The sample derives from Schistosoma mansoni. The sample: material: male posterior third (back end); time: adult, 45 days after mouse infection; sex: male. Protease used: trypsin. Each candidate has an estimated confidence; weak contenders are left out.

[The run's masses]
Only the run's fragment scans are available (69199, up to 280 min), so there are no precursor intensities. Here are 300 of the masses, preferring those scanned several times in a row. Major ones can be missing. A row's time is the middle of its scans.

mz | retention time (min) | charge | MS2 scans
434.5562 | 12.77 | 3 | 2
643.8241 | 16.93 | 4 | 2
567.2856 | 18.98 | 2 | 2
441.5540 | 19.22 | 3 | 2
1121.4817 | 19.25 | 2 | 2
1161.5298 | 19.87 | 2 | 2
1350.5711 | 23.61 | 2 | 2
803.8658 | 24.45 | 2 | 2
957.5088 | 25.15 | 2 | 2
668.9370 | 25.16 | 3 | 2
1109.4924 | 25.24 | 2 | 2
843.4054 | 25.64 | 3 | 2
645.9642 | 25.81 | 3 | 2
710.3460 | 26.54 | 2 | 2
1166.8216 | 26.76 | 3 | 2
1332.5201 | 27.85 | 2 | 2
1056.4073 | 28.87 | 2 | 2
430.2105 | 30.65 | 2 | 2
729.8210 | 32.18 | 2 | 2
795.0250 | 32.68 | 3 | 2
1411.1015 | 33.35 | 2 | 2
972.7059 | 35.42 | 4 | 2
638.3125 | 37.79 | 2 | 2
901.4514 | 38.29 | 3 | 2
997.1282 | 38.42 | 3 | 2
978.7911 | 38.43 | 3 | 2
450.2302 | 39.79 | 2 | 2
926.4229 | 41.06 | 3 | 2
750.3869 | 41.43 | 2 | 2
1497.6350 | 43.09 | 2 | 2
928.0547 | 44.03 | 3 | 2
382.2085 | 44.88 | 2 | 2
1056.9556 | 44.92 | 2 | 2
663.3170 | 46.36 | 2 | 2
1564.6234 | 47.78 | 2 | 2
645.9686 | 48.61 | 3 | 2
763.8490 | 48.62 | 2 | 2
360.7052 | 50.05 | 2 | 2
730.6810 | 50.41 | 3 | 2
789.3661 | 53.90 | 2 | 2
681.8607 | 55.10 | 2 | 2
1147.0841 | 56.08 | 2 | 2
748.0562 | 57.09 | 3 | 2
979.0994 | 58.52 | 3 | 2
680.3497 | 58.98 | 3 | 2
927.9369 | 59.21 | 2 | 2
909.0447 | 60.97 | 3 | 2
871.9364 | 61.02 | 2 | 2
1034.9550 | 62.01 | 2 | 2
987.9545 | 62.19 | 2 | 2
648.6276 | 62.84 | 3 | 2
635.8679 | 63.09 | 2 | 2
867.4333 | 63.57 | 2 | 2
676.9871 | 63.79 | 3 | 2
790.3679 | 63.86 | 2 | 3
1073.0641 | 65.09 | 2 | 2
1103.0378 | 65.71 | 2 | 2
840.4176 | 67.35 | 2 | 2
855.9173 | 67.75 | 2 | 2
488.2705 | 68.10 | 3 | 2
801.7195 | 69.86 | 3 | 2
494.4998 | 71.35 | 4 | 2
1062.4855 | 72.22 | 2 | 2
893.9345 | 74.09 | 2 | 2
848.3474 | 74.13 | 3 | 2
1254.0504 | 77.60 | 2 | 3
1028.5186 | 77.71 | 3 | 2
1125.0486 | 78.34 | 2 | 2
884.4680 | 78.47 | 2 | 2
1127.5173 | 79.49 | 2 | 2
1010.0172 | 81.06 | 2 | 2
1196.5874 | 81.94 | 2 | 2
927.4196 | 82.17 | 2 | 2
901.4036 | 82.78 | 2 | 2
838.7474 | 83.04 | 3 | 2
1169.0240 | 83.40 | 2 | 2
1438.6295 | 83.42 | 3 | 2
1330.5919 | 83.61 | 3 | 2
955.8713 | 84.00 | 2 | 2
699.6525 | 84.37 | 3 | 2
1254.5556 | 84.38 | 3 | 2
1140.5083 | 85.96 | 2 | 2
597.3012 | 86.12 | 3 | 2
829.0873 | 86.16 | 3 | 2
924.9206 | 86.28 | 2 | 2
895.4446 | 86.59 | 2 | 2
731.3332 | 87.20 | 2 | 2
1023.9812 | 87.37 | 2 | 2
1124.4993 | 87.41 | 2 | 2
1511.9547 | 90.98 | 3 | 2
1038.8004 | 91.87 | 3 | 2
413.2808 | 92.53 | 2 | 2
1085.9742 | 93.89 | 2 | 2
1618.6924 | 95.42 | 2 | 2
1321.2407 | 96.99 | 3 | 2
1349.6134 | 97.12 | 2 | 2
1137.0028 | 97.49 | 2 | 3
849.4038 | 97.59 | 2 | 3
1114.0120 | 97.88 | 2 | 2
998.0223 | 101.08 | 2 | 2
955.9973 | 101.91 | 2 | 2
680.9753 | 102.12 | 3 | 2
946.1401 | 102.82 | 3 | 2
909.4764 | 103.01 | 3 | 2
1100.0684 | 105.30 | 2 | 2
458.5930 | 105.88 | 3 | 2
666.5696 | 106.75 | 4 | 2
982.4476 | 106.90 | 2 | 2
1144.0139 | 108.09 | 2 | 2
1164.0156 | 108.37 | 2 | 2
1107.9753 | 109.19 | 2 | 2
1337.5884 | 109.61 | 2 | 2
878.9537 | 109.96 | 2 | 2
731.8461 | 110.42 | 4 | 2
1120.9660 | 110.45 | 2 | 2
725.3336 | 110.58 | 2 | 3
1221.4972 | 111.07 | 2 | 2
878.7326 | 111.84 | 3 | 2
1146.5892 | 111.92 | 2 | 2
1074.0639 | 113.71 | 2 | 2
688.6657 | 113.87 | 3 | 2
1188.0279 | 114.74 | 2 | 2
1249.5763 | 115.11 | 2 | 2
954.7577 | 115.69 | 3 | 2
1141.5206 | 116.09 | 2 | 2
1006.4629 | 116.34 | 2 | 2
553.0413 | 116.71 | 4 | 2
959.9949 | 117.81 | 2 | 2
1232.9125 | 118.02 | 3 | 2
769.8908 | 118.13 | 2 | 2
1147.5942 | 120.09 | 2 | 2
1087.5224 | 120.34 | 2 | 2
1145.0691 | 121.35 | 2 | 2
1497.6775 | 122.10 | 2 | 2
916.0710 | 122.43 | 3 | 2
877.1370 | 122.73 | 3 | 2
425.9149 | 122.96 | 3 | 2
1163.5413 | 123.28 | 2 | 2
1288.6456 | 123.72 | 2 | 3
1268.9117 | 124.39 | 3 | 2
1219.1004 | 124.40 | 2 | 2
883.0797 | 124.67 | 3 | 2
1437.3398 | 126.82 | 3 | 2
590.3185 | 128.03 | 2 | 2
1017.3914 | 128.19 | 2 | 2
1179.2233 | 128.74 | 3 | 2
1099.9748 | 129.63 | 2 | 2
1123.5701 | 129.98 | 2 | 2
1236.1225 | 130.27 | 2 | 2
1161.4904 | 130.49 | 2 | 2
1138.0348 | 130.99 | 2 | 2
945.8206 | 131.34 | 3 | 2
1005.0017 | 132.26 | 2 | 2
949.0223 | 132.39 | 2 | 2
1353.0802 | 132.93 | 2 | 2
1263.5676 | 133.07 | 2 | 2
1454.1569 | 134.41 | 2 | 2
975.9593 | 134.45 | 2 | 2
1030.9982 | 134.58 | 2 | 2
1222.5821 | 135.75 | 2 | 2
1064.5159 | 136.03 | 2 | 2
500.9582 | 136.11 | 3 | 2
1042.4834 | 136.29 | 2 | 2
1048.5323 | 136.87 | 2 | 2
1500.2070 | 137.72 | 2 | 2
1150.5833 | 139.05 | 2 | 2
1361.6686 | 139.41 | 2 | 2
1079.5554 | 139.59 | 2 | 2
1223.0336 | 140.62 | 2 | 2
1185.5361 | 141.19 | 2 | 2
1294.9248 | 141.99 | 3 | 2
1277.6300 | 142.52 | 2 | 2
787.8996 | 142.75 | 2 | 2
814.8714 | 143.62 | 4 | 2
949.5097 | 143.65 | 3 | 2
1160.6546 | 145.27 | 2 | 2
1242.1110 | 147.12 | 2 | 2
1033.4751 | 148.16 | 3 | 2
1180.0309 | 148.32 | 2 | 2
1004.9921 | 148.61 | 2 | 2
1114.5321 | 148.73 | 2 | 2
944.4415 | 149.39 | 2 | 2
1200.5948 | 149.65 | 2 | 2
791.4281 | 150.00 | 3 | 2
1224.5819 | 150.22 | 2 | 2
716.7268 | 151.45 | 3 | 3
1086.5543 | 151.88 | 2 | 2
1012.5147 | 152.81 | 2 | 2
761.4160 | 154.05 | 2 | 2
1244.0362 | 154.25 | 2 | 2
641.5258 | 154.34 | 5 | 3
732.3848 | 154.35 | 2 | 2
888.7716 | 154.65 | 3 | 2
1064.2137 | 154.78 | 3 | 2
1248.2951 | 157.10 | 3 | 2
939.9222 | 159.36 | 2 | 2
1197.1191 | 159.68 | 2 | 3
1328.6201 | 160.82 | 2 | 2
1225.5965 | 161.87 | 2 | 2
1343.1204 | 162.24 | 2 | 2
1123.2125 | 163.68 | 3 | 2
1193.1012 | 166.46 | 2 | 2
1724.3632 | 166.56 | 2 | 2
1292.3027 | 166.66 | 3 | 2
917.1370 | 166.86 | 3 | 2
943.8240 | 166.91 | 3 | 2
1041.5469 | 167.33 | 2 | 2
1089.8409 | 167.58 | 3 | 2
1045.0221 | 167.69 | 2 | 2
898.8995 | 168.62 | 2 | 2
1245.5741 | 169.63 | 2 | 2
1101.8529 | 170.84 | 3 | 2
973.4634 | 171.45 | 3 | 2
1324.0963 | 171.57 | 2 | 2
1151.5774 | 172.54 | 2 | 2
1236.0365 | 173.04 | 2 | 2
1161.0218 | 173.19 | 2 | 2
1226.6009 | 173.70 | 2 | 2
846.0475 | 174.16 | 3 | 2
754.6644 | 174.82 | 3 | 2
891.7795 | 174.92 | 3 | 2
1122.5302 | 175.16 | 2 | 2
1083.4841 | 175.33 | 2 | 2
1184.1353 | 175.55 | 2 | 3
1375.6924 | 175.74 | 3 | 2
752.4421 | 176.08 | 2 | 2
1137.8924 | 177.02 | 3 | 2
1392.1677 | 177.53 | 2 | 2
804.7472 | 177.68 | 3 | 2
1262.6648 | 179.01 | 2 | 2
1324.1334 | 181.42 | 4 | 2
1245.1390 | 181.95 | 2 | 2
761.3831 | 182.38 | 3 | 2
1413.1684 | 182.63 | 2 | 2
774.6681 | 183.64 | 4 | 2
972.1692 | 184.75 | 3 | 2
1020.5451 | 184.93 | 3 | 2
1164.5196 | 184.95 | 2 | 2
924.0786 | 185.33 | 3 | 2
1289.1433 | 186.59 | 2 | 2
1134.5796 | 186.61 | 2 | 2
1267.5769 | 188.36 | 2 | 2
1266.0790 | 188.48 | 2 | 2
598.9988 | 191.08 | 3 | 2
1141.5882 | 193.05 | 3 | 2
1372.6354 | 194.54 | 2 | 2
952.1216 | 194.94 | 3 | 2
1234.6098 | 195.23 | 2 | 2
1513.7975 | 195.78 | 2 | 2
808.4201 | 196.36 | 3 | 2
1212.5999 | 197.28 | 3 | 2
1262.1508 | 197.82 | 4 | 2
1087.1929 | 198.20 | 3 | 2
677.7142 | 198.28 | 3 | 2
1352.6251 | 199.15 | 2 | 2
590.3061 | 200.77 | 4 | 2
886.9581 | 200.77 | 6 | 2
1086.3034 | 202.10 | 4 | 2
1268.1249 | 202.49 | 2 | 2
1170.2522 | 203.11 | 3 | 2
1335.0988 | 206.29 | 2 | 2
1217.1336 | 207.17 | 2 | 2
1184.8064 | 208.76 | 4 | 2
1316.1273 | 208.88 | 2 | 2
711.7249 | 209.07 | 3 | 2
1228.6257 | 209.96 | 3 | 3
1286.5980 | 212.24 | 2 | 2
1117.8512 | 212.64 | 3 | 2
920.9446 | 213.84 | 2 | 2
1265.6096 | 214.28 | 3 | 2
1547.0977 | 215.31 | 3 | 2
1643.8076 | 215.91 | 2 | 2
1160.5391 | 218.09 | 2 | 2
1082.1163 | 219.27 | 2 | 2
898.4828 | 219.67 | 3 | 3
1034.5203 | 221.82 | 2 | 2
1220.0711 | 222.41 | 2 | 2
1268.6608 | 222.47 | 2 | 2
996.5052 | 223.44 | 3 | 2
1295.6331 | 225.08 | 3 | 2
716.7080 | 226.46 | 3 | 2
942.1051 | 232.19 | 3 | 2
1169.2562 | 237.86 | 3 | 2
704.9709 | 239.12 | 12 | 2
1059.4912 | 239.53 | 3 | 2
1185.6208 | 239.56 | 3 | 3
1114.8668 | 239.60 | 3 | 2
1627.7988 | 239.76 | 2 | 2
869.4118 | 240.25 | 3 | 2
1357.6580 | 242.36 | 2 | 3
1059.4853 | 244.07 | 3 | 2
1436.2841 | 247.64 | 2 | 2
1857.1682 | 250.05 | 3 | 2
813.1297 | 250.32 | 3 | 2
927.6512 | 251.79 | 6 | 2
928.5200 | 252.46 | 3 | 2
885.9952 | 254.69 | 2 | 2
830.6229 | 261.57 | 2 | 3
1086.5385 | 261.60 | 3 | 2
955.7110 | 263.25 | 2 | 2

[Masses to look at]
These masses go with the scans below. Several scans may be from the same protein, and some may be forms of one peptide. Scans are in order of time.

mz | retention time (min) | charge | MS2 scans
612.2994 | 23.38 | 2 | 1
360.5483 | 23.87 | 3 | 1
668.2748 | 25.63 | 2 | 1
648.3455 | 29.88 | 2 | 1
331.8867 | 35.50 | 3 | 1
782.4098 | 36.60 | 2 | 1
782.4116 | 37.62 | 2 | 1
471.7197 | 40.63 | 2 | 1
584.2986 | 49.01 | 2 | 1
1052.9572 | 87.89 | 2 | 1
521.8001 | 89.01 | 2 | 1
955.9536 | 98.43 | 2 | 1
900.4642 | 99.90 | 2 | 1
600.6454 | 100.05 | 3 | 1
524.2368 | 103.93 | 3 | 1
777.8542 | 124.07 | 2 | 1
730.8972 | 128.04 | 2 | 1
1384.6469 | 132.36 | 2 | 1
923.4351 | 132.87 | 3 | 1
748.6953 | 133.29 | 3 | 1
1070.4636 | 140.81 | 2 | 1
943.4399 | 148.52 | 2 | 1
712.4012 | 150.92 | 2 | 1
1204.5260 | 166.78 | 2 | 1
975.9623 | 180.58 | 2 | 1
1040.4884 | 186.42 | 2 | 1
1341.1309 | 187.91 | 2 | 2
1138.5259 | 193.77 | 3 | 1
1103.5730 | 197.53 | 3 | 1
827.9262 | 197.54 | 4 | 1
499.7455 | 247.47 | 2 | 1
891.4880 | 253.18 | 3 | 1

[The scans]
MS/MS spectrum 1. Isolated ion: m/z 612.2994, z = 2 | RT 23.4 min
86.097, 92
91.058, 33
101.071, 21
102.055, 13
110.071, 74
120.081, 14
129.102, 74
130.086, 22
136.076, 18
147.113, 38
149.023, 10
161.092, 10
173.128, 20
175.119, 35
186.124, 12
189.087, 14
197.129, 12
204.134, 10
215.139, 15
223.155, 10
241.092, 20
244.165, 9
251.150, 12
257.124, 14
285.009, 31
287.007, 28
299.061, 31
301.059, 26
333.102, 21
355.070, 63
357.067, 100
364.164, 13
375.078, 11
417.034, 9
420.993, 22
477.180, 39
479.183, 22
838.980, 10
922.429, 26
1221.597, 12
Match: TSLSDKDIC(+57.02)GK
ID confidence: 99%
Source protein: Putative rhoptry associated membrane antigen (A0A3Q0KHA7)
Fragment matches: 86.10 = immonium L/I, 129.10 = y1-H2O, 130.09 = y1-NH3, 147.11 = y1, 161.09 = a2, 186.12 = y2-H2O, 189.09 = b2, 204.13 = y2, 364.16 = y3, 922.43 = y8

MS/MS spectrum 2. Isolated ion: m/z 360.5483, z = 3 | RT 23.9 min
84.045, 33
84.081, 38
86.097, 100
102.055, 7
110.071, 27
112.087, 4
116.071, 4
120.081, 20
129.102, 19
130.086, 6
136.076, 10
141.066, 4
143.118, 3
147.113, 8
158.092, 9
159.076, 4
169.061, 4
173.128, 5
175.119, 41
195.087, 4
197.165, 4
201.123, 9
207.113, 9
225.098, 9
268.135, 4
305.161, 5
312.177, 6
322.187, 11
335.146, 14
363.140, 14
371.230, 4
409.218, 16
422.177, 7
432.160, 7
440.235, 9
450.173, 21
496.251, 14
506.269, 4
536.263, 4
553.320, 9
Match: KIN(+0.98)GILQHR
ID confidence: 90%
Source protein: Calponin-homology (CH) domain-containing protein (A0A5K4F327)
Fragment matches: 84.05 = immonium Q-NH3, 84.08 = immonium K-NH3, 86.10 = immonium L/I, 110.07 = immonium H, 112.09 = immonium R-NH3, 158.09 = y1-NH3, 175.12 = y1, 312.18 = y2, 440.24 = y3, 553.32 = y4

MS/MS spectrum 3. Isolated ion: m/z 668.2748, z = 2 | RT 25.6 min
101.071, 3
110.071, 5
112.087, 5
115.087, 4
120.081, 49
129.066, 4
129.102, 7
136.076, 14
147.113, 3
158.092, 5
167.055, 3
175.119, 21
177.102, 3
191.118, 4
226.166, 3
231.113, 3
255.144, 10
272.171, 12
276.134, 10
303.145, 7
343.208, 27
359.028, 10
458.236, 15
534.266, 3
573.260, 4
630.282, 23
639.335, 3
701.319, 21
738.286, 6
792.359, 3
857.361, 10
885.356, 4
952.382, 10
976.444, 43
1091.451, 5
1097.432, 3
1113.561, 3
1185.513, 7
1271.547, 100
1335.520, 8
Match: YRC(+57.02)EEFM(+15.99)ER
ID confidence: 90%
Source protein: Saposin containing protein (A0A3Q0KK40)
Fragment matches: 112.09 = immonium R-NH3, 120.08 = immonium F, 136.08 = immonium Y, 158.09 = y1-NH3, 175.12 = y1, 303.15 = b2-NH3, 534.27 = y4-CH4SO, 738.29 = b5, 857.36 = a6, 885.36 = b6, 952.38 = y7-CH4SO, 1097.43 = b8-CH4SO

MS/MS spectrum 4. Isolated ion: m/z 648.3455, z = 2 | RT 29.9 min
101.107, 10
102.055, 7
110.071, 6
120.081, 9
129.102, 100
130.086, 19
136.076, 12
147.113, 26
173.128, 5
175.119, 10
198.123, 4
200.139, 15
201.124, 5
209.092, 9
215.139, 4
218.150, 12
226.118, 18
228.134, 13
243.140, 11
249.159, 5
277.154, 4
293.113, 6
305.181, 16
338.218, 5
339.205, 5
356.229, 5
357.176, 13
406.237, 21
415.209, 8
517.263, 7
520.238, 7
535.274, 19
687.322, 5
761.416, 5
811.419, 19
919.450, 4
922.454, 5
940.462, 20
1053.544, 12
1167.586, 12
Match: KNIEYIETSAK
ID confidence: 99%
Source protein: Uncharacterized protein (A0A5K4F3V1)
Fragment matches: 101.11 = a1, 102.06 = immonium E, 129.10 = y1-H2O, 130.09 = y1-NH3, 136.08 = immonium Y, 147.11 = y1, 200.14 = y2-H2O, 201.12 = y2-NH3, 218.15 = y2, 226.12 = b2-NH3, 228.13 = internal NI, 249.16 = internal YI-CO, 277.15 = internal YI, 293.11 = internal EY, 305.18 = y3, 338.22 = b3-H2O, 339.21 = b3-NH3, 356.23 = b3, 357.18 = internal NIE, 517.26 = y5-H2O, 520.24 = internal NIEY, 535.27 = y5, 761.42 = b6, 811.42 = y7, 922.45 = y8-H2O, 940.46 = y8, 1053.54 = y9, 1167.59 = y10

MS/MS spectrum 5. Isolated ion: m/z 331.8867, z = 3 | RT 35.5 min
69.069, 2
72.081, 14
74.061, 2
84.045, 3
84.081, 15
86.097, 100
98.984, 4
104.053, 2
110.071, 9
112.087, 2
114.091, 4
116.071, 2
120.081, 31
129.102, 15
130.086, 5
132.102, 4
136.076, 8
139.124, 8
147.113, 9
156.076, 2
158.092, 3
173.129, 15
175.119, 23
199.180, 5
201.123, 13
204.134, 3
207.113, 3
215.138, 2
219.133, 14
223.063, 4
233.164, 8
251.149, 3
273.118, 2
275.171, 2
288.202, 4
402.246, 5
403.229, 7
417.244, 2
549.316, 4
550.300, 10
Match: unidentified

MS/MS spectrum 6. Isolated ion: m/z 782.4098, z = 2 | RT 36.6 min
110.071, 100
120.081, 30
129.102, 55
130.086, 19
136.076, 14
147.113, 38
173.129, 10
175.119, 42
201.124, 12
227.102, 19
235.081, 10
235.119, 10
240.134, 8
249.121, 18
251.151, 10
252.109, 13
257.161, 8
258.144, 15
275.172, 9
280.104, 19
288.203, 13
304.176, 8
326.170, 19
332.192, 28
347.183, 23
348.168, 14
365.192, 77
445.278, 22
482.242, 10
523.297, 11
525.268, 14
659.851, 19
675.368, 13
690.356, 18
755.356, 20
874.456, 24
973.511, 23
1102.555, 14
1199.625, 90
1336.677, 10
Match: INHPEVAQTEIGQK
ID confidence: 99%
Source protein: Calponin-homology (CH) domain-containing protein (A0A5K4F327)
Fragment matches: 110.07 = immonium H, 129.10 = y1-H2O, 130.09 = y1-NH3, 147.11 = y1, 227.10 = internal PE, 235.12 = internal HP, 252.11 = internal NH, 257.16 = y2-H2O, 258.14 = y2-NH3, 275.17 = y2, 326.17 = internal PEV, 332.19 = y3, 347.18 = b3-H2O, 348.17 = b3-NH3, 365.19 = b3, 445.28 = y4, 525.27 = internal PEVAQ, 659.85 = y12-H2O²⁺, 675.37 = y6, 690.36 = b6, 874.46 = y8, 1102.56 = y10, 1199.63 = y11, 1336.68 = y12

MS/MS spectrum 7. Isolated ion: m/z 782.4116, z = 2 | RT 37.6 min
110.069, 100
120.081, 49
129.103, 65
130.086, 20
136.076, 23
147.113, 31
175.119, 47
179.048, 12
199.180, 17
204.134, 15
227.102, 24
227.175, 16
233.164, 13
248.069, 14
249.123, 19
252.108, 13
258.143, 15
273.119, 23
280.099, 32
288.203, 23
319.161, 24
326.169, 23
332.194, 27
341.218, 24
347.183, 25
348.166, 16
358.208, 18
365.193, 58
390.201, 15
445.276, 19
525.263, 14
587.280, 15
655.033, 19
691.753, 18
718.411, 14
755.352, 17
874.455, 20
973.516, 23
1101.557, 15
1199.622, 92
The same precursor as scan 6. Shared peaks include that scan's b3, y1, y3, y4, y8 and y11.
Match: INHPEVAQTEIGQK
ID confidence: 90%
Source protein: Calponin-homology (CH) domain-containing protein (A0A5K4F327)
Fragment matches: 110.07 = immonium H, 129.10 = y1-H2O, 130.09 = y1-NH3, 147.11 = y1, 227.10 = internal PE, 252.11 = internal NH, 258.14 = y2-NH3, 326.17 = internal PEV, 332.19 = y3, 347.18 = b3-H2O, 348.17 = b3-NH3, 365.19 = b3, 445.28 = y4, 525.26 = internal PEVAQ, 874.46 = y8, 973.52 = y9, 1199.62 = y11

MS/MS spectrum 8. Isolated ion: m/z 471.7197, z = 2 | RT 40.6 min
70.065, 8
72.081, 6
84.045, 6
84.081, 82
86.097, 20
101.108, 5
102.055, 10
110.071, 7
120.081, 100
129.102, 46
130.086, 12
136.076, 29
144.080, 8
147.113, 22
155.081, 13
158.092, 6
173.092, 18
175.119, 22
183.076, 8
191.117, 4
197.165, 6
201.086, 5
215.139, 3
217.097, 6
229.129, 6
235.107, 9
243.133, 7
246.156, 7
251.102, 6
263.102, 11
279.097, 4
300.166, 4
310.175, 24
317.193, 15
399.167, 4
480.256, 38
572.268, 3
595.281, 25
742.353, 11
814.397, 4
Match: EAFDYAAR
ID confidence: 99%
Source protein: Uncharacterized protein (A0A5K4F3V1)
Fragment matches: 84.05 = immonium E-H2O, 102.06 = a1, 120.08 = immonium F, 136.08 = immonium Y, 158.09 = y1-NH3, 173.09 = a2, 175.12 = y1, 183.08 = b2-H2O, 201.09 = b2, 229.13 = y2-NH3, 235.11 = internal YA, 246.16 = y2, 251.10 = internal DY-CO, 263.10 = internal FD, 279.10 = internal DY, 300.17 = y3-NH3, 317.19 = y3, 480.26 = y4, 595.28 = y5, 742.35 = y6

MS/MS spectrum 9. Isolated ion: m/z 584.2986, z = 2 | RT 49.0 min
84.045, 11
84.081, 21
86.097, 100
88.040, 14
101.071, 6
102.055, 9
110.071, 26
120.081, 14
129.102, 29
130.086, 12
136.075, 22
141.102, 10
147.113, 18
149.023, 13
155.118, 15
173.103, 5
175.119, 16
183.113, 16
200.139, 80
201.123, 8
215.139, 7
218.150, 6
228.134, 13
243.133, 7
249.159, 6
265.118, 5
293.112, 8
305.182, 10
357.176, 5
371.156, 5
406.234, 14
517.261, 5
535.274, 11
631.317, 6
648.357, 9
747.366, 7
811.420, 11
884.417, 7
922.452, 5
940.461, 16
Against scan 4, the neutral mass is about 128.09 Da lighter. The peaks in common include scan 4's y1, y2, y3, y5, y7 and y8. Shifted by that mass: that scan's b3 to 228.13 (b2 here).
Match: NIEYIETSAK
ID confidence: 99%
Source protein: Uncharacterized protein (A0A5K4F3V1)
Fragment matches: 84.05 = immonium E-H2O, 84.08 = immonium K-NH3, 86.10 = immonium L/I, 102.06 = immonium E, 129.10 = y1-H2O, 130.09 = y1-NH3, 136.08 = immonium Y, 147.11 = y1, 200.14 = a2, 201.12 = y2-NH3, 215.14 = internal IE-CO, 218.15 = y2, 228.13 = b2, 243.13 = internal IE, 265.12 = internal EY-CO, 293.11 = internal EY, 305.18 = y3, 357.18 = b3, 406.23 = y4, 517.26 = y5-H2O, 535.27 = y5, 648.36 = y6, 811.42 = y7, 922.45 = y8-H2O, 940.46 = y8

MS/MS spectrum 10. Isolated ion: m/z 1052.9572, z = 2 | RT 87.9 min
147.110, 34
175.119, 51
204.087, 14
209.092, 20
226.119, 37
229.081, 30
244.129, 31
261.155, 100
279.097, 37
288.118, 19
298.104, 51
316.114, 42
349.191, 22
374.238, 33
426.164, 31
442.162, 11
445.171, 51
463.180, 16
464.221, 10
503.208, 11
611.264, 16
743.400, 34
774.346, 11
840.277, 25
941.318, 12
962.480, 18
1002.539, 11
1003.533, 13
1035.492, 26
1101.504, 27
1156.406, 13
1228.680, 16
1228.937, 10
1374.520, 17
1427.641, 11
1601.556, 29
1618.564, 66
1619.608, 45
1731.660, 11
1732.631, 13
Match: (+42.01)-ADSFNTTHNNDDEDLINK
ID confidence: 99%
Source protein: Putative rhoptry associated membrane antigen (A0A3Q0KHA7)
Fragment matches: 147.11 = y1, 229.08 = b2, 244.13 = y2-NH3, 261.16 = y2, 288.12 = a3, 298.10 = b3-H2O, 316.11 = b3, 374.24 = y3, 445.17 = b4-H2O, 463.18 = b4, 1374.52 = b12, 1427.64 = y12, 1601.56 = b14-NH3, 1618.56 = b14, 1731.66 = b15

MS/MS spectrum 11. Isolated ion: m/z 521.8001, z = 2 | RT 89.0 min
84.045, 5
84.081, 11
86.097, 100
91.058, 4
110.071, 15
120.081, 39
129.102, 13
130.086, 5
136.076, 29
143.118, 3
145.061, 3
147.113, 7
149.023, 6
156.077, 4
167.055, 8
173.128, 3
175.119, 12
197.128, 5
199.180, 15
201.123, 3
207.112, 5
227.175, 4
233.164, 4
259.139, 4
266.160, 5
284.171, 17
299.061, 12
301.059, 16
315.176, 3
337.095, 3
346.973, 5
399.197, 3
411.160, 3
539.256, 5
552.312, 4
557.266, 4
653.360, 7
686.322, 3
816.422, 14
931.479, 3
Match: LLYTLYTR
ID confidence: 98%
Source protein: Calponin-homology (CH) domain-containing protein (A0A5K4F327)
Fragment matches: 86.10 = immonium L/I, 136.08 = immonium Y, 175.12 = y1, 199.18 = a2, 227.18 = b2, 259.14 = y2-NH3, 552.31 = y4, 653.36 = y5, 816.42 = y6

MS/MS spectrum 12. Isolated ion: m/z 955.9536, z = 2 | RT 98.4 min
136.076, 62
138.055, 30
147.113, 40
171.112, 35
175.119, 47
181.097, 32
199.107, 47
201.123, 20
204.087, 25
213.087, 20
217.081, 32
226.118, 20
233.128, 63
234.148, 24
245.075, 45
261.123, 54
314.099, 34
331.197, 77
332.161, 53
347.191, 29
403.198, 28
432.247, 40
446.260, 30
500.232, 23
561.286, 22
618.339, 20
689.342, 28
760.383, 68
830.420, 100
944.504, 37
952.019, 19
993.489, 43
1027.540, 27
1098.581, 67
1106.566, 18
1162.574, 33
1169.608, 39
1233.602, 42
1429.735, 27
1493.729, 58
Match: PTVNDDYLYPDSVTPSK
ID confidence: 99%
Source protein: Putative rhoptry associated membrane antigen (A0A3Q0KHA7)
Fragment matches: 136.08 = immonium Y, 147.11 = y1, 171.11 = a2, 181.10 = b2-H2O, 199.11 = b2, 234.15 = y2, 331.20 = y3, 432.25 = y4, 500.23 = internal PDSVT, 618.34 = y6, 830.42 = y8, 993.49 = y9, 1106.57 = y10

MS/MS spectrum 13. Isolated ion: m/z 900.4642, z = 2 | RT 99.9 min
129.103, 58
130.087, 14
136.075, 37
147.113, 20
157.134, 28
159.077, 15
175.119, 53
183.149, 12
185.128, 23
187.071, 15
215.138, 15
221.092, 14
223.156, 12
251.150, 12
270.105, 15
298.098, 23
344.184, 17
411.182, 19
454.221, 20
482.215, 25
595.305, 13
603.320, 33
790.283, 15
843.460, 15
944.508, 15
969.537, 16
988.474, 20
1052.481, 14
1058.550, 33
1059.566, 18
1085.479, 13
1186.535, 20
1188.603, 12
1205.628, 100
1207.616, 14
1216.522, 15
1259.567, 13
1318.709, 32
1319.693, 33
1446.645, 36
Match: ALC(+57.02)HLFNTGQGVVIDR
ID confidence: 90%
Source protein: Putative nadh-ubiquinone oxidoreductase 42 kD subunit (G4VN60)
Fragment matches: 157.13 = a2, 159.08 = internal TG, 175.12 = y1, 185.13 = b2, 223.16 = internal HL-CO, 251.15 = internal HL, 298.10 = internal C(+57.02)H, 411.18 = internal LC(+57.02)H, 454.22 = a4, 482.22 = b4, 595.31 = b5, 603.32 = y11²⁺, 843.46 = y8, 944.51 = y9, 1058.55 = y10, 1188.60 = y11-NH3, 1205.63 = y11, 1318.71 = y12

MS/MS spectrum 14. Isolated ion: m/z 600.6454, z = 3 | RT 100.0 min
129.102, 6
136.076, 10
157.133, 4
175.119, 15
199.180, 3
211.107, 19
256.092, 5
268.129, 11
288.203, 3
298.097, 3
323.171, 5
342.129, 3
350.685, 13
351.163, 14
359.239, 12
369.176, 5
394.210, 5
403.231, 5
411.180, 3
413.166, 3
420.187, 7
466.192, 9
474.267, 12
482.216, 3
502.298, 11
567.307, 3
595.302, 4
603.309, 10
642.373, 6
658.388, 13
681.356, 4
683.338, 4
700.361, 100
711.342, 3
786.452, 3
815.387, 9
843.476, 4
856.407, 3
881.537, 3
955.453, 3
Same neutral mass as scan 13, at another charge and at about the same time. Recurring here: scan 13's b4, b5, y1, y8 and y11²⁺.
Match: ALC(+57.02)HLFNTGQGVVIDR
ID confidence: 99%
Source protein: Putative nadh-ubiquinone oxidoreductase 42 kD subunit (G4VN60)
Fragment matches: 157.13 = a2, 175.12 = y1, 403.23 = y3, 411.18 = internal LC(+57.02)H, 420.19 = internal FNTG, 482.22 = b4, 502.30 = y4, 567.31 = a5, 595.30 = b5, 603.31 = y11²⁺, 658.39 = y6, 786.45 = y7, 843.48 = y8, 856.41 = b7

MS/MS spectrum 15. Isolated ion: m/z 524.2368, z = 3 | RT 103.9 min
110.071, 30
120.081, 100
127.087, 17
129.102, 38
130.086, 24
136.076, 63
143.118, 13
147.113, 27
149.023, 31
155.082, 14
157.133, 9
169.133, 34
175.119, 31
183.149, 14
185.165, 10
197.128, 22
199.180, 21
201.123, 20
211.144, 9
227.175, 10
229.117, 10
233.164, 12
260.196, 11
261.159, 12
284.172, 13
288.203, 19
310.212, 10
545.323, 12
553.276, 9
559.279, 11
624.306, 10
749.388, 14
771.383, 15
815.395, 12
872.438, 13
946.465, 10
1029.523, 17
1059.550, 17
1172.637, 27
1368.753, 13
Match: GPFSEFAFADAM(+15.99)HK
ID confidence: 60%
Next best: anything else (confidence 40%)
Source protein: Putative nadh-ubiquinone oxidoreductase 42 kD subunit (G4VN60), if the peptide is right
Fragment matches: 110.07 = immonium H, 120.08 = immonium F, 127.09 = a2, 129.10 = y1-H2O, 130.09 = y1-NH3, 147.11 = y1, 155.08 = b2, 284.17 = y2, 553.28 = y5-CH4SO, 624.31 = y6-CH4SO, 771.38 = y7-CH4SO

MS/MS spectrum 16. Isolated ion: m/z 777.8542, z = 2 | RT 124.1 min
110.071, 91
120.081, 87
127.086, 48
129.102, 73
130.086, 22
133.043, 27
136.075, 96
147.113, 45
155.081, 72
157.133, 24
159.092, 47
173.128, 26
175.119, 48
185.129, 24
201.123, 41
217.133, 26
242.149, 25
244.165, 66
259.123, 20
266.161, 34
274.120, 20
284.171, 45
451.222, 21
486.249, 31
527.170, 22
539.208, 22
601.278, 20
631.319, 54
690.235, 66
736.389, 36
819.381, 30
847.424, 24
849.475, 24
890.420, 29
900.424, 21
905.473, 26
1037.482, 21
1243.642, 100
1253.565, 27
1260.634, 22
Match: GPFSEFAFADAMHK
ID confidence: 99%
Source protein: Putative nadh-ubiquinone oxidoreductase 42 kD subunit (G4VN60)
Fragment matches: 110.07 = immonium H, 120.08 = immonium F, 127.09 = a2, 129.10 = y1-H2O, 130.09 = y1-NH3, 147.11 = y1, 155.08 = b2, 266.16 = y2-H2O, 284.17 = y2, 486.25 = y4, 601.28 = y5, 819.38 = y7, 890.42 = y8, 1037.48 = y9, 1253.57 = y11

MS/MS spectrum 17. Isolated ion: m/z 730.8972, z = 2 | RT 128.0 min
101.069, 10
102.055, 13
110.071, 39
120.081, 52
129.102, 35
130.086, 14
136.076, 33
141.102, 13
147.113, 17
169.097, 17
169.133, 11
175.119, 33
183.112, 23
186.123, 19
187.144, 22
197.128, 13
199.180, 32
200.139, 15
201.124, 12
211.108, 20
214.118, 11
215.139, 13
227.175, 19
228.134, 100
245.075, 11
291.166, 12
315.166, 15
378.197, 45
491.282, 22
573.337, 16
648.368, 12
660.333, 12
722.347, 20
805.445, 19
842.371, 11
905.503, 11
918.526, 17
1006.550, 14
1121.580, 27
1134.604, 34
Match: LNVSEINSLISSGK
ID confidence: 90%
Source protein: Actin-related protein 2/3 complex subunit 5 (G4V6Z7)
Fragment matches: 102.06 = immonium E, 129.10 = y1-H2O, 130.09 = y1-NH3, 147.11 = y1, 186.12 = y2-H2O, 200.14 = a2, 211.11 = b2-NH3, 228.13 = b2, 291.17 = y3, 315.17 = internal INS, 378.20 = y4, 491.28 = y5, 805.45 = y8, 918.53 = y9, 1134.60 = y11

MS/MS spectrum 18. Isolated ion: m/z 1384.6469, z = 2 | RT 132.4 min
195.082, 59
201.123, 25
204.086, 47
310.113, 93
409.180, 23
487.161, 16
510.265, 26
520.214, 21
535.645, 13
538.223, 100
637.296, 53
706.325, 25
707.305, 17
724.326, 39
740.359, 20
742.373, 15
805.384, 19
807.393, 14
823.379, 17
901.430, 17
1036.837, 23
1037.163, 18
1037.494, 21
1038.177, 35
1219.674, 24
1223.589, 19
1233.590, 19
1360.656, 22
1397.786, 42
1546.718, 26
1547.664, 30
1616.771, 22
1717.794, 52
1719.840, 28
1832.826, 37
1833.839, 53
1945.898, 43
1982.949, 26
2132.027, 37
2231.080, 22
Match: GHDVEVSVLDTAGQESYAGITETAYR
ID confidence: 99%
Source protein: Uncharacterized protein (A0A5K4F3V1)
Fragment matches: 310.11 = b3, 409.18 = b4, 510.27 = y4, 520.21 = b5-H2O, 538.22 = b5, 637.30 = b6, 706.33 = b7-H2O, 724.33 = b7, 740.36 = y6, 805.38 = b8-H2O, 823.38 = b8, 1223.59 = b12, 1360.66 = y12, 1616.77 = y15, 1717.79 = y16, 1832.83 = y17, 1833.84 = y17 M+1, 1945.90 = y18, 2132.03 = y20, 2231.08 = y21

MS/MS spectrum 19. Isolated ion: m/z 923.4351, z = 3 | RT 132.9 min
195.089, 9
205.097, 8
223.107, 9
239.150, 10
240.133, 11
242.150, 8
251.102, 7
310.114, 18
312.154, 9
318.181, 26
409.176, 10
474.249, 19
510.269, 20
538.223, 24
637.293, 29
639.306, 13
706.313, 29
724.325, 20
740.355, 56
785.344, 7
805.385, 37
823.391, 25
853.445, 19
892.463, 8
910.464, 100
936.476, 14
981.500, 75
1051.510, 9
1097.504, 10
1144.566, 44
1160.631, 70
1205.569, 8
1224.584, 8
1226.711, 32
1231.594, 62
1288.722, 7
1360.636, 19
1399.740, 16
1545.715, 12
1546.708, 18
Same neutral mass as scan 18, at another charge. Recurring here: that scan's b4, b5, b6, b7, b8, y4, y6 and y12.
Match: GHDVEVSVLDTAGQESYAGITETAYR
ID confidence: 99%
Source protein: Uncharacterized protein (A0A5K4F3V1)
Fragment matches: 195.09 = b2, 205.10 = b4²⁺, 223.11 = internal SY-CO, 242.15 = internal AGI, 251.10 = internal SY, 310.11 = b3, 409.18 = b4, 510.27 = y4, 538.22 = b5, 637.29 = b6, 639.31 = y5, 706.31 = b7-H2O, 724.33 = b7, 740.36 = y6, 805.39 = b8-H2O, 823.39 = b8, 853.45 = y7, 892.46 = y8-H2O, 910.46 = y8, 936.48 = b9, 981.50 = y9, 1051.51 = b10, 1144.57 = y10, 1205.57 = b12-H2O, 1231.59 = y11, 1360.64 = y12, 1545.72 = y14, 1546.71 = y14 M+1

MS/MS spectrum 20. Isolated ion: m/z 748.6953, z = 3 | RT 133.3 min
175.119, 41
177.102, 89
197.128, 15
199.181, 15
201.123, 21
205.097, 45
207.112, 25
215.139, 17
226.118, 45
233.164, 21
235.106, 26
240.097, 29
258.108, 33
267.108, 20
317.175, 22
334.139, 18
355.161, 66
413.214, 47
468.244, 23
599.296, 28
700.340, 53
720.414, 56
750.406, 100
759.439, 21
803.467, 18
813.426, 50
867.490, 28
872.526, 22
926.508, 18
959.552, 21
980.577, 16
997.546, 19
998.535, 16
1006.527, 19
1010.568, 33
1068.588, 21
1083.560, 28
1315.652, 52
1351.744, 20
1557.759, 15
Match: GFEQPQEISC(+57.02)AALLTWHEK
ID confidence: 99%
Source protein: Actin-related protein 2/3 complex subunit 5 (G4V6Z7)
Fragment matches: 177.10 = a2, 205.10 = b2, 207.11 = y3²⁺, 334.14 = b3, 355.16 = internal EQP, 413.21 = y3, 468.24 = internal PQEI, 599.30 = y4, 700.34 = y5, 813.43 = y6, 926.51 = y7, 997.55 = y8, 1068.59 = y9, 1315.65 = y11, 1557.76 = y13

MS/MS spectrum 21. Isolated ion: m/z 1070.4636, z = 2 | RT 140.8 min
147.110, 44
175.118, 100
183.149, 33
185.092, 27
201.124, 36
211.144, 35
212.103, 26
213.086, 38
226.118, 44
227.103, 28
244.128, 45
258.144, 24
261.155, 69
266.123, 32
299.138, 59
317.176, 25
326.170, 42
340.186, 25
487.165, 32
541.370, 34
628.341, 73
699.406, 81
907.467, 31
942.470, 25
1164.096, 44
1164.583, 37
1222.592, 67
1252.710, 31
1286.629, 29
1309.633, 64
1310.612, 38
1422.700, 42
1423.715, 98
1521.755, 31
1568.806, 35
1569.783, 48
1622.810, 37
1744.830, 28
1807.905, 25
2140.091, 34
Match: YYTC(+57.02)EM(+15.99)FWNEPDLINK isolated at M+1
ID confidence: 50%
Next best: anything else (confidence 50%)
Source protein: Putative nadh-ubiquinone oxidoreductase 42 kD subunit (G4VN60), if the peptide is right
Fragment matches: 244.13 = y2-NH3, 261.16 = y2, 299.14 = a2, 699.41 = y6, 1422.70 = y11, 1423.72 = y11 M+1

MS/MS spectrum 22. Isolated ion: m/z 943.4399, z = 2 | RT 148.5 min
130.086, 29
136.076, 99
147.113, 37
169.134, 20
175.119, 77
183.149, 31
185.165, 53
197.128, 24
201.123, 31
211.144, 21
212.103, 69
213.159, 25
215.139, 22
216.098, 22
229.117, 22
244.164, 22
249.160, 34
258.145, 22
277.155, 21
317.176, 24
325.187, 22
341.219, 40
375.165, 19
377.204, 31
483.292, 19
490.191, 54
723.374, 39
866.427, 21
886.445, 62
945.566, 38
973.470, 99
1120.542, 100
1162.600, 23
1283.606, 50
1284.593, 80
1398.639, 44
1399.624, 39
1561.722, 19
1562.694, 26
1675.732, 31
Match: LPNYDYFSYGTNYLR
ID confidence: 99%
Source protein: Putative nadh-ubiquinone oxidoreductase 42 kD subunit (G4VN60)
Fragment matches: 136.08 = immonium Y, 175.12 = y1, 183.15 = a2, 211.14 = b2, 212.10 = internal PN, 216.10 = internal TN, 249.16 = internal YL-CO, 277.16 = internal YL, 325.19 = b3, 375.17 = internal PNY, 490.19 = internal PNYD, 723.37 = y6, 886.45 = y7, 973.47 = y8, 1120.54 = y9, 1283.61 = y10, 1398.64 = y11, 1561.72 = y12, 1675.73 = y13

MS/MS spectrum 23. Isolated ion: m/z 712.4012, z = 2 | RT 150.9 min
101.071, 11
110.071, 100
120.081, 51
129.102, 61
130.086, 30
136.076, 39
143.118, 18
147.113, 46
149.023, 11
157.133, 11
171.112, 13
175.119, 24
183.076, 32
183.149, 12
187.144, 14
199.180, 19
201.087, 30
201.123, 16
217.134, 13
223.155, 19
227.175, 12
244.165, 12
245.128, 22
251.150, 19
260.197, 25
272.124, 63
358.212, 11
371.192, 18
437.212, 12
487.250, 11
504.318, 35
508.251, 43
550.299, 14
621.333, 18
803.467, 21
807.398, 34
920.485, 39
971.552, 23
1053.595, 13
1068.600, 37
Match: (+42.01)-SAAVHIGELPFLK
ID confidence: 99%
Source protein: MPN domain-containing protein (A0A5K4F948)
Fragment matches: 110.07 = immonium H, 120.08 = immonium F, 129.10 = y1-H2O, 130.09 = y1-NH3, 143.12 = internal AV-CO, 147.11 = y1, 171.11 = internal AV, 183.08 = b2-H2O, 201.09 = b2, 217.13 = internal PF-CO, 223.16 = internal HI-CO, 245.13 = internal PF, 251.15 = internal HI, 260.20 = y2, 272.12 = b3, 358.21 = internal LPF, 371.19 = b4, 437.21 = internal HIGE, 504.32 = y4, 508.25 = b5, 621.33 = b6, 803.47 = y7, 807.40 = b8, 920.49 = b9

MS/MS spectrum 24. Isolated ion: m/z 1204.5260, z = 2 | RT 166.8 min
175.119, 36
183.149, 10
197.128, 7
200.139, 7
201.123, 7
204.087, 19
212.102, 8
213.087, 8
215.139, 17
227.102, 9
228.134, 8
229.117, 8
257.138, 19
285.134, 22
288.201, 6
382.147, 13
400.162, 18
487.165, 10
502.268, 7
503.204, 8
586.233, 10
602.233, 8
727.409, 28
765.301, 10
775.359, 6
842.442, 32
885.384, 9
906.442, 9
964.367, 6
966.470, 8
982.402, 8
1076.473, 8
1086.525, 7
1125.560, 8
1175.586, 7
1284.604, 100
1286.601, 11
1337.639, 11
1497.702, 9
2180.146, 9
Match: HFDMAYFPDPTEDDIYIYR
ID confidence: 99%
Source protein: Putative nadh-ubiquinone oxidoreductase 42 kD subunit (G4VN60)
Fragment matches: 175.12 = y1, 201.12 = internal DI-CO, 213.09 = internal PD, 229.12 = internal DI, 257.14 = a2, 285.13 = b2, 382.15 = b3-H2O, 400.16 = b3, 602.23 = b5, 727.41 = y5, 765.30 = b6, 842.44 = y6, 1086.53 = y8, 1284.60 = y10

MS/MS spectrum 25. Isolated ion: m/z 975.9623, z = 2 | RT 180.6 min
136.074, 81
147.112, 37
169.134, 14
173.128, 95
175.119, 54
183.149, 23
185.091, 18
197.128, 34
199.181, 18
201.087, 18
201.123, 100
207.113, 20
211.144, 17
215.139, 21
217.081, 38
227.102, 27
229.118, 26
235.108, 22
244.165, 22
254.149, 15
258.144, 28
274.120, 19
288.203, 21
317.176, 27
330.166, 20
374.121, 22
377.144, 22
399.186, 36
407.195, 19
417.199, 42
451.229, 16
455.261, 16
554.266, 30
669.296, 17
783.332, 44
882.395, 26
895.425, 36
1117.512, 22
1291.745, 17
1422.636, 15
Match: SITDIASFYAVNDFMEK
ID confidence: 99%
Source protein: Uncharacterized protein (A0A5K4F3V1)
Fragment matches: 136.07 = immonium Y, 147.11 = y1, 173.13 = a2, 197.13 = internal IT-H2O, 201.12 = b2, 207.11 = internal SF-CO, 215.14 = internal IT, 217.08 = internal TD, 229.12 = internal DI, 235.11 = internal SF, 258.14 = y2-H2O, 330.17 = internal ITD, 377.14 = internal NDF, 399.19 = b4-H2O, 407.20 = y3, 417.20 = b4, 554.27 = y4, 669.30 = y5, 783.33 = y6, 882.40 = y7

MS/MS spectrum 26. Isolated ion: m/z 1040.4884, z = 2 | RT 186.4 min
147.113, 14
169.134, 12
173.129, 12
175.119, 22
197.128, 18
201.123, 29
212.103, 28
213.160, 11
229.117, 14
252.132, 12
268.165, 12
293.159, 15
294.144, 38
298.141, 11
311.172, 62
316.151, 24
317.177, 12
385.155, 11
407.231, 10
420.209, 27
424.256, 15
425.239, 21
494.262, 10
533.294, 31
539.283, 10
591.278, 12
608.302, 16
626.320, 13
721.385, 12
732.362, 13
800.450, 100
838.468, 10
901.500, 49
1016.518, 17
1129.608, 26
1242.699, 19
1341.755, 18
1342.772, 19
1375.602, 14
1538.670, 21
Match: SIDILYSYAEEYDELTR
ID confidence: 90%
Source protein: Solute carrier family, putative (A0A3Q0KSC3)
Fragment matches: 173.13 = a2, 175.12 = y1, 201.12 = b2, 298.14 = b3-H2O, 316.15 = b3, 1375.60 = y11, 1538.67 = y12
Likely co-fragmented peptide: NPVLDSIVIIDTPGILSGEK, charge 2, m/z 1040.58; its peaks: 147.11 = y1, 212.10 = b2, 311.17 = b3, 420.21 = y4, 424.26 = b4, 533.29 = y5, 539.28 = b5, 800.45 = y8, 838.47 = b8, 901.50 = y9, 1129.61 = y11, 1242.70 = y12, 1341.76 = y13

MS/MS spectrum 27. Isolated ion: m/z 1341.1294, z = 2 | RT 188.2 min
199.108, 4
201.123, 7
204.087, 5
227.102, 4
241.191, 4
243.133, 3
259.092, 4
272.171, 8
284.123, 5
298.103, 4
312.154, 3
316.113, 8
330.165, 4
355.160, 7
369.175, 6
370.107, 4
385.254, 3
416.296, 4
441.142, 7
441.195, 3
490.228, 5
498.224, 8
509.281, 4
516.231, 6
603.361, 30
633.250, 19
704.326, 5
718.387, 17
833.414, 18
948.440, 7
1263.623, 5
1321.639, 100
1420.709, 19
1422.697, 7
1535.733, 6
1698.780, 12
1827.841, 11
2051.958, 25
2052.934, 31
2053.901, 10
Match: SLEEGIPEGAYDVPYIDDDAFLPR
ID confidence: 99%
Source protein: Putative rhoptry associated membrane antigen (A0A3Q0KHA7)
Fragment matches: 199.11 = internal PE-CO, 201.12 = b2, 227.10 = internal PE, 243.13 = internal LE, 259.09 = internal EE, 272.17 = y2, 284.12 = internal PEG, 298.10 = internal EEG-H2O, 312.15 = b3-H2O, 316.11 = internal EEG, 330.17 = b3, 355.16 = internal PEGA, 385.25 = y3, 441.20 = b4-H2O, 498.22 = b5-H2O, 516.23 = b5, 603.36 = y5, 633.25 = internal PEGAYD, 718.39 = y6, 833.41 = y7, 948.44 = y8, 1321.64 = y11, 1420.71 = y12, 1535.73 = y13, 2052.93 = y18

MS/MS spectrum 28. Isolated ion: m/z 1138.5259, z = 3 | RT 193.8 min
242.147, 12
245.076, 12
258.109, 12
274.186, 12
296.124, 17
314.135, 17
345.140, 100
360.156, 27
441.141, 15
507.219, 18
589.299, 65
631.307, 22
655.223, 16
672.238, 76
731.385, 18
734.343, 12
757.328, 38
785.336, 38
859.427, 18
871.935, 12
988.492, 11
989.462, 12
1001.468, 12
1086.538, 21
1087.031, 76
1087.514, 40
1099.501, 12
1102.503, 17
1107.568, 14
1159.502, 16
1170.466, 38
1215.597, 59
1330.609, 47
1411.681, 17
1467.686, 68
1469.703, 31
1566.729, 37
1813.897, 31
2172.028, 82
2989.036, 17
Match: SEQLPTDENDIPFDFVVHDINEEVGGNLDR
ID confidence: 90%
Source protein: Putative rhoptry associated membrane antigen (A0A3Q0KHA7)
Fragment matches: 242.15 = internal QL, 245.08 = internal DE, 258.11 = internal EQ, 296.12 = internal PTD-H2O, 314.14 = internal PTD, 345.14 = b3, 360.16 = internal PFD, 507.22 = internal PFDF, 631.31 = y6, 734.34 = y13²⁺, 859.43 = y8, 1086.54 = y19²⁺, 1102.50 = y10, 1215.60 = y11, 1330.61 = y12, 1467.69 = y13, 1469.70 = y26-H2O²⁺, 1566.73 = y14, 2172.03 = y19

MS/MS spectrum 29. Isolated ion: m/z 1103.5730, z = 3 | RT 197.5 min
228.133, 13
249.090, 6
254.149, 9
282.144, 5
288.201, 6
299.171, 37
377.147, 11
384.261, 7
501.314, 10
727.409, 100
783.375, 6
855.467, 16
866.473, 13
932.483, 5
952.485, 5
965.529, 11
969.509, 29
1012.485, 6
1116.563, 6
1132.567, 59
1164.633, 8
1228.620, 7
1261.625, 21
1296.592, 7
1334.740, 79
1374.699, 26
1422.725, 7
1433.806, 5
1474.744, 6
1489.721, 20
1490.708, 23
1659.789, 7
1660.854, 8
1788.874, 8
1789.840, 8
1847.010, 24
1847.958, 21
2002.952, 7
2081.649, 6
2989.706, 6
Match: LANLQVAFQLAHDVEGIDLEYNQPENVLR
ID confidence: 90%
Source protein: Calponin-homology (CH) domain-containing protein (A0A5K4F327)
Fragment matches: 228.13 = internal NL, 282.14 = b3-NH3, 288.20 = y2, 299.17 = b3, 501.31 = y4, 727.41 = y6, 855.47 = y7, 952.49 = y8-NH3, 969.51 = y8, 1132.57 = y9, 1261.63 = y10, 1374.70 = y11, 1489.72 = y12, 1788.87 = y15, 2002.95 = y17

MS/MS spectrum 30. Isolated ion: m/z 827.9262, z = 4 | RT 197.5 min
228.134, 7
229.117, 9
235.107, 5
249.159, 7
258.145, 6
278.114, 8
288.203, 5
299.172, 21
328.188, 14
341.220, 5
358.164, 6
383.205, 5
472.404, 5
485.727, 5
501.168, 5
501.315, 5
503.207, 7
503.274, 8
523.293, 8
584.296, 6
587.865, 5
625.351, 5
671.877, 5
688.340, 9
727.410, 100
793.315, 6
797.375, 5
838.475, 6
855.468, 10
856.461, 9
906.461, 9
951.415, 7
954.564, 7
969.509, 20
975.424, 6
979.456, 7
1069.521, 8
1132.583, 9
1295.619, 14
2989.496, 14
The same neutral mass as scan 29, in a different charge state and at about the same time. The peaks in common include that scan's b3, y2, y4, y6, y7, y8 and y9.
Match: LANLQVAFQLAHDVEGIDLEYNQPENVLR
ID confidence: 90%
Source protein: Calponin-homology (CH) domain-containing protein (A0A5K4F327)
Fragment matches: 228.13 = internal NL, 229.12 = internal VE, 278.11 = internal YN, 288.20 = y2, 299.17 = b3, 341.22 = internal LQV, 358.16 = internal DLE, 501.32 = y4, 523.29 = b5-NH3, 727.41 = y6, 855.47 = y7, 969.51 = y8, 1132.58 = y9

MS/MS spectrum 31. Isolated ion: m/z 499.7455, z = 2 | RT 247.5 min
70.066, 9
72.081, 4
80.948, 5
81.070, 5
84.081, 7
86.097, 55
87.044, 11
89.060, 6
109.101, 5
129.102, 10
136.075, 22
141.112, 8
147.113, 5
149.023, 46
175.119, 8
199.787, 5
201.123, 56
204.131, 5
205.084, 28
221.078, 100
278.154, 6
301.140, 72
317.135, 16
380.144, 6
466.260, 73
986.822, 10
Match: no peptide assigned

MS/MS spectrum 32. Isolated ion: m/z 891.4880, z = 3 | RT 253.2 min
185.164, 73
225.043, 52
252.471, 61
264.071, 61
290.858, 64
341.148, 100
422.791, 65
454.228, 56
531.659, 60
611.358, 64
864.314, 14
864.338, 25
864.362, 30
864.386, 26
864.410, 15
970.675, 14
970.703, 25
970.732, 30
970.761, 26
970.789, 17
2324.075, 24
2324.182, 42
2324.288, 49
Match: not identified

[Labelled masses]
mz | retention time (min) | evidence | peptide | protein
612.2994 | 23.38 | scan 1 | TSLSDKDIC(+57.02)GK | Putative rhoptry associated membrane antigen (A0A3Q0KHA7)
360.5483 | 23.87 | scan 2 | KIN(+0.98)GILQHR | Calponin-homology (CH) domain-containing protein (A0A5K4F327)
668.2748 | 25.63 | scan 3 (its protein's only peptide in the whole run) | YRC(+57.02)EEFM(+15.99)ER | Saposin containing protein (A0A3Q0KK40) (rests on one peptide)
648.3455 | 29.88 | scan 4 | KNIEYIETSAK | Uncharacterized protein (A0A5K4F3V1)
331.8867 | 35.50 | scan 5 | unlabelled | -
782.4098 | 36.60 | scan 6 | INHPEVAQTEIGQK | Calponin-homology (CH) domain-containing protein (A0A5K4F327)
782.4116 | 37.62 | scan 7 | INHPEVAQTEIGQK | Calponin-homology (CH) domain-containing protein (A0A5K4F327)
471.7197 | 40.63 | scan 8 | EAFDYAAR | Uncharacterized protein (A0A5K4F3V1)
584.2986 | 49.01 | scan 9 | NIEYIETSAK | Uncharacterized protein (A0A5K4F3V1)
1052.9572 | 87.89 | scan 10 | (+42.01)-ADSFNTTHNNDDEDLINK | Putative rhoptry associated membrane antigen (A0A3Q0KHA7)
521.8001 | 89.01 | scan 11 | LLYTLYTR | Calponin-homology (CH) domain-containing protein (A0A5K4F327)
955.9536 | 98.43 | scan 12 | PTVNDDYLYPDSVTPSK | Putative rhoptry associated membrane antigen (A0A3Q0KHA7)
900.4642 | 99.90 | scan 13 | ALC(+57.02)HLFNTGQGVVIDR | Putative nadh-ubiquinone oxidoreductase 42 kD subunit (G4VN60)
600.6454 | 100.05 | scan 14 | ALC(+57.02)HLFNTGQGVVIDR | Putative nadh-ubiquinone oxidoreductase 42 kD subunit (G4VN60)
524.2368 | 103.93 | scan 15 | GPFSEFAFADAM(+15.99)HK (uncertain) | Putative nadh-ubiquinone oxidoreductase 42 kD subunit (G4VN60), if the peptide is right
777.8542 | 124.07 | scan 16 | GPFSEFAFADAMHK | Putative nadh-ubiquinone oxidoreductase 42 kD subunit (G4VN60)
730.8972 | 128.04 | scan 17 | LNVSEINSLISSGK | Actin-related protein 2/3 complex subunit 5 (G4V6Z7)
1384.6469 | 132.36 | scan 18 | GHDVEVSVLDTAGQESYAGITETAYR | Uncharacterized protein (A0A5K4F3V1)
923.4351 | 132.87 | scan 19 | GHDVEVSVLDTAGQESYAGITETAYR | Uncharacterized protein (A0A5K4F3V1)
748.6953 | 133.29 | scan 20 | GFEQPQEISC(+57.02)AALLTWHEK | Actin-related protein 2/3 complex subunit 5 (G4V6Z7)
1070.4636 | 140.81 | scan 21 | YYTC(+57.02)EM(+15.99)FWNEPDLINK isolated at M+1 (uncertain) | Putative nadh-ubiquinone oxidoreductase 42 kD subunit (G4VN60), if the peptide is right
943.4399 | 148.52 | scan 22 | LPNYDYFSYGTNYLR | Putative nadh-ubiquinone oxidoreductase 42 kD subunit (G4VN60)
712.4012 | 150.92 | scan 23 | (+42.01)-SAAVHIGELPFLK | MPN domain-containing protein (A0A5K4F948)
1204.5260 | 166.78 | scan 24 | HFDMAYFPDPTEDDIYIYR | Putative nadh-ubiquinone oxidoreductase 42 kD subunit (G4VN60)
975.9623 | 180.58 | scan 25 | SITDIASFYAVNDFMEK | Uncharacterized protein (A0A5K4F3V1)
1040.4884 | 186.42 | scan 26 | SIDILYSYAEEYDELTR | Solute carrier family, putative (A0A3Q0KSC3)
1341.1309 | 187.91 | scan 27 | SLEEGIPEGAYDVPYIDDDAFLPR | Putative rhoptry associated membrane antigen (A0A3Q0KHA7)
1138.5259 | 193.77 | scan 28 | SEQLPTDENDIPFDFVVHDINEEVGGNLDR | Putative rhoptry associated membrane antigen (A0A3Q0KHA7)
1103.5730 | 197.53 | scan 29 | LANLQVAFQLAHDVEGIDLEYNQPENVLR | Calponin-homology (CH) domain-containing protein (A0A5K4F327)
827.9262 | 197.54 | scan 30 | LANLQVAFQLAHDVEGIDLEYNQPENVLR | Calponin-homology (CH) domain-containing protein (A0A5K4F327)
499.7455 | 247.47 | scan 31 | unlabelled | -
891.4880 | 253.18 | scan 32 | unlabelled | -

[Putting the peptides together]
- Scans 1, 10, 12, 27 and 28: 5 peptides of Putative rhoptry associated membrane antigen (A0A3Q0KHA7). These scans cover residues 2-19, 305-334, 518-528, 748-764 and 773-796 of its 901 residues.
- Scans 2, 6, 7, 11, 29 and 30: 4 peptides of Calponin-homology (CH) domain-containing protein (A0A5K4F327). These scans cover residues 85-98, 166-174, 272-300 and 309-316 of its 320 residues.
- Scans 4, 8, 9, 18, 19 and 25: 5 peptides of Uncharacterized protein (A0A5K4F3V1). These scans cover residues 52-77, 87-103 and 134-152 of its 164 residues.
- Scans 13, 14, 16, 22 and 24: 4 peptides of Putative nadh-ubiquinone oxidoreductase 42 kD subunit (G4VN60). These scans cover residues 37-51, 90-108 and 165-194 of its 418 residues. Scans 15 and 21 may belong here too.
- Scans 17 and 20: 2 peptides of Actin-related protein 2/3 complex subunit 5 (G4V6Z7). These scans cover residues 36-49 and 113-131 of its 151 residues.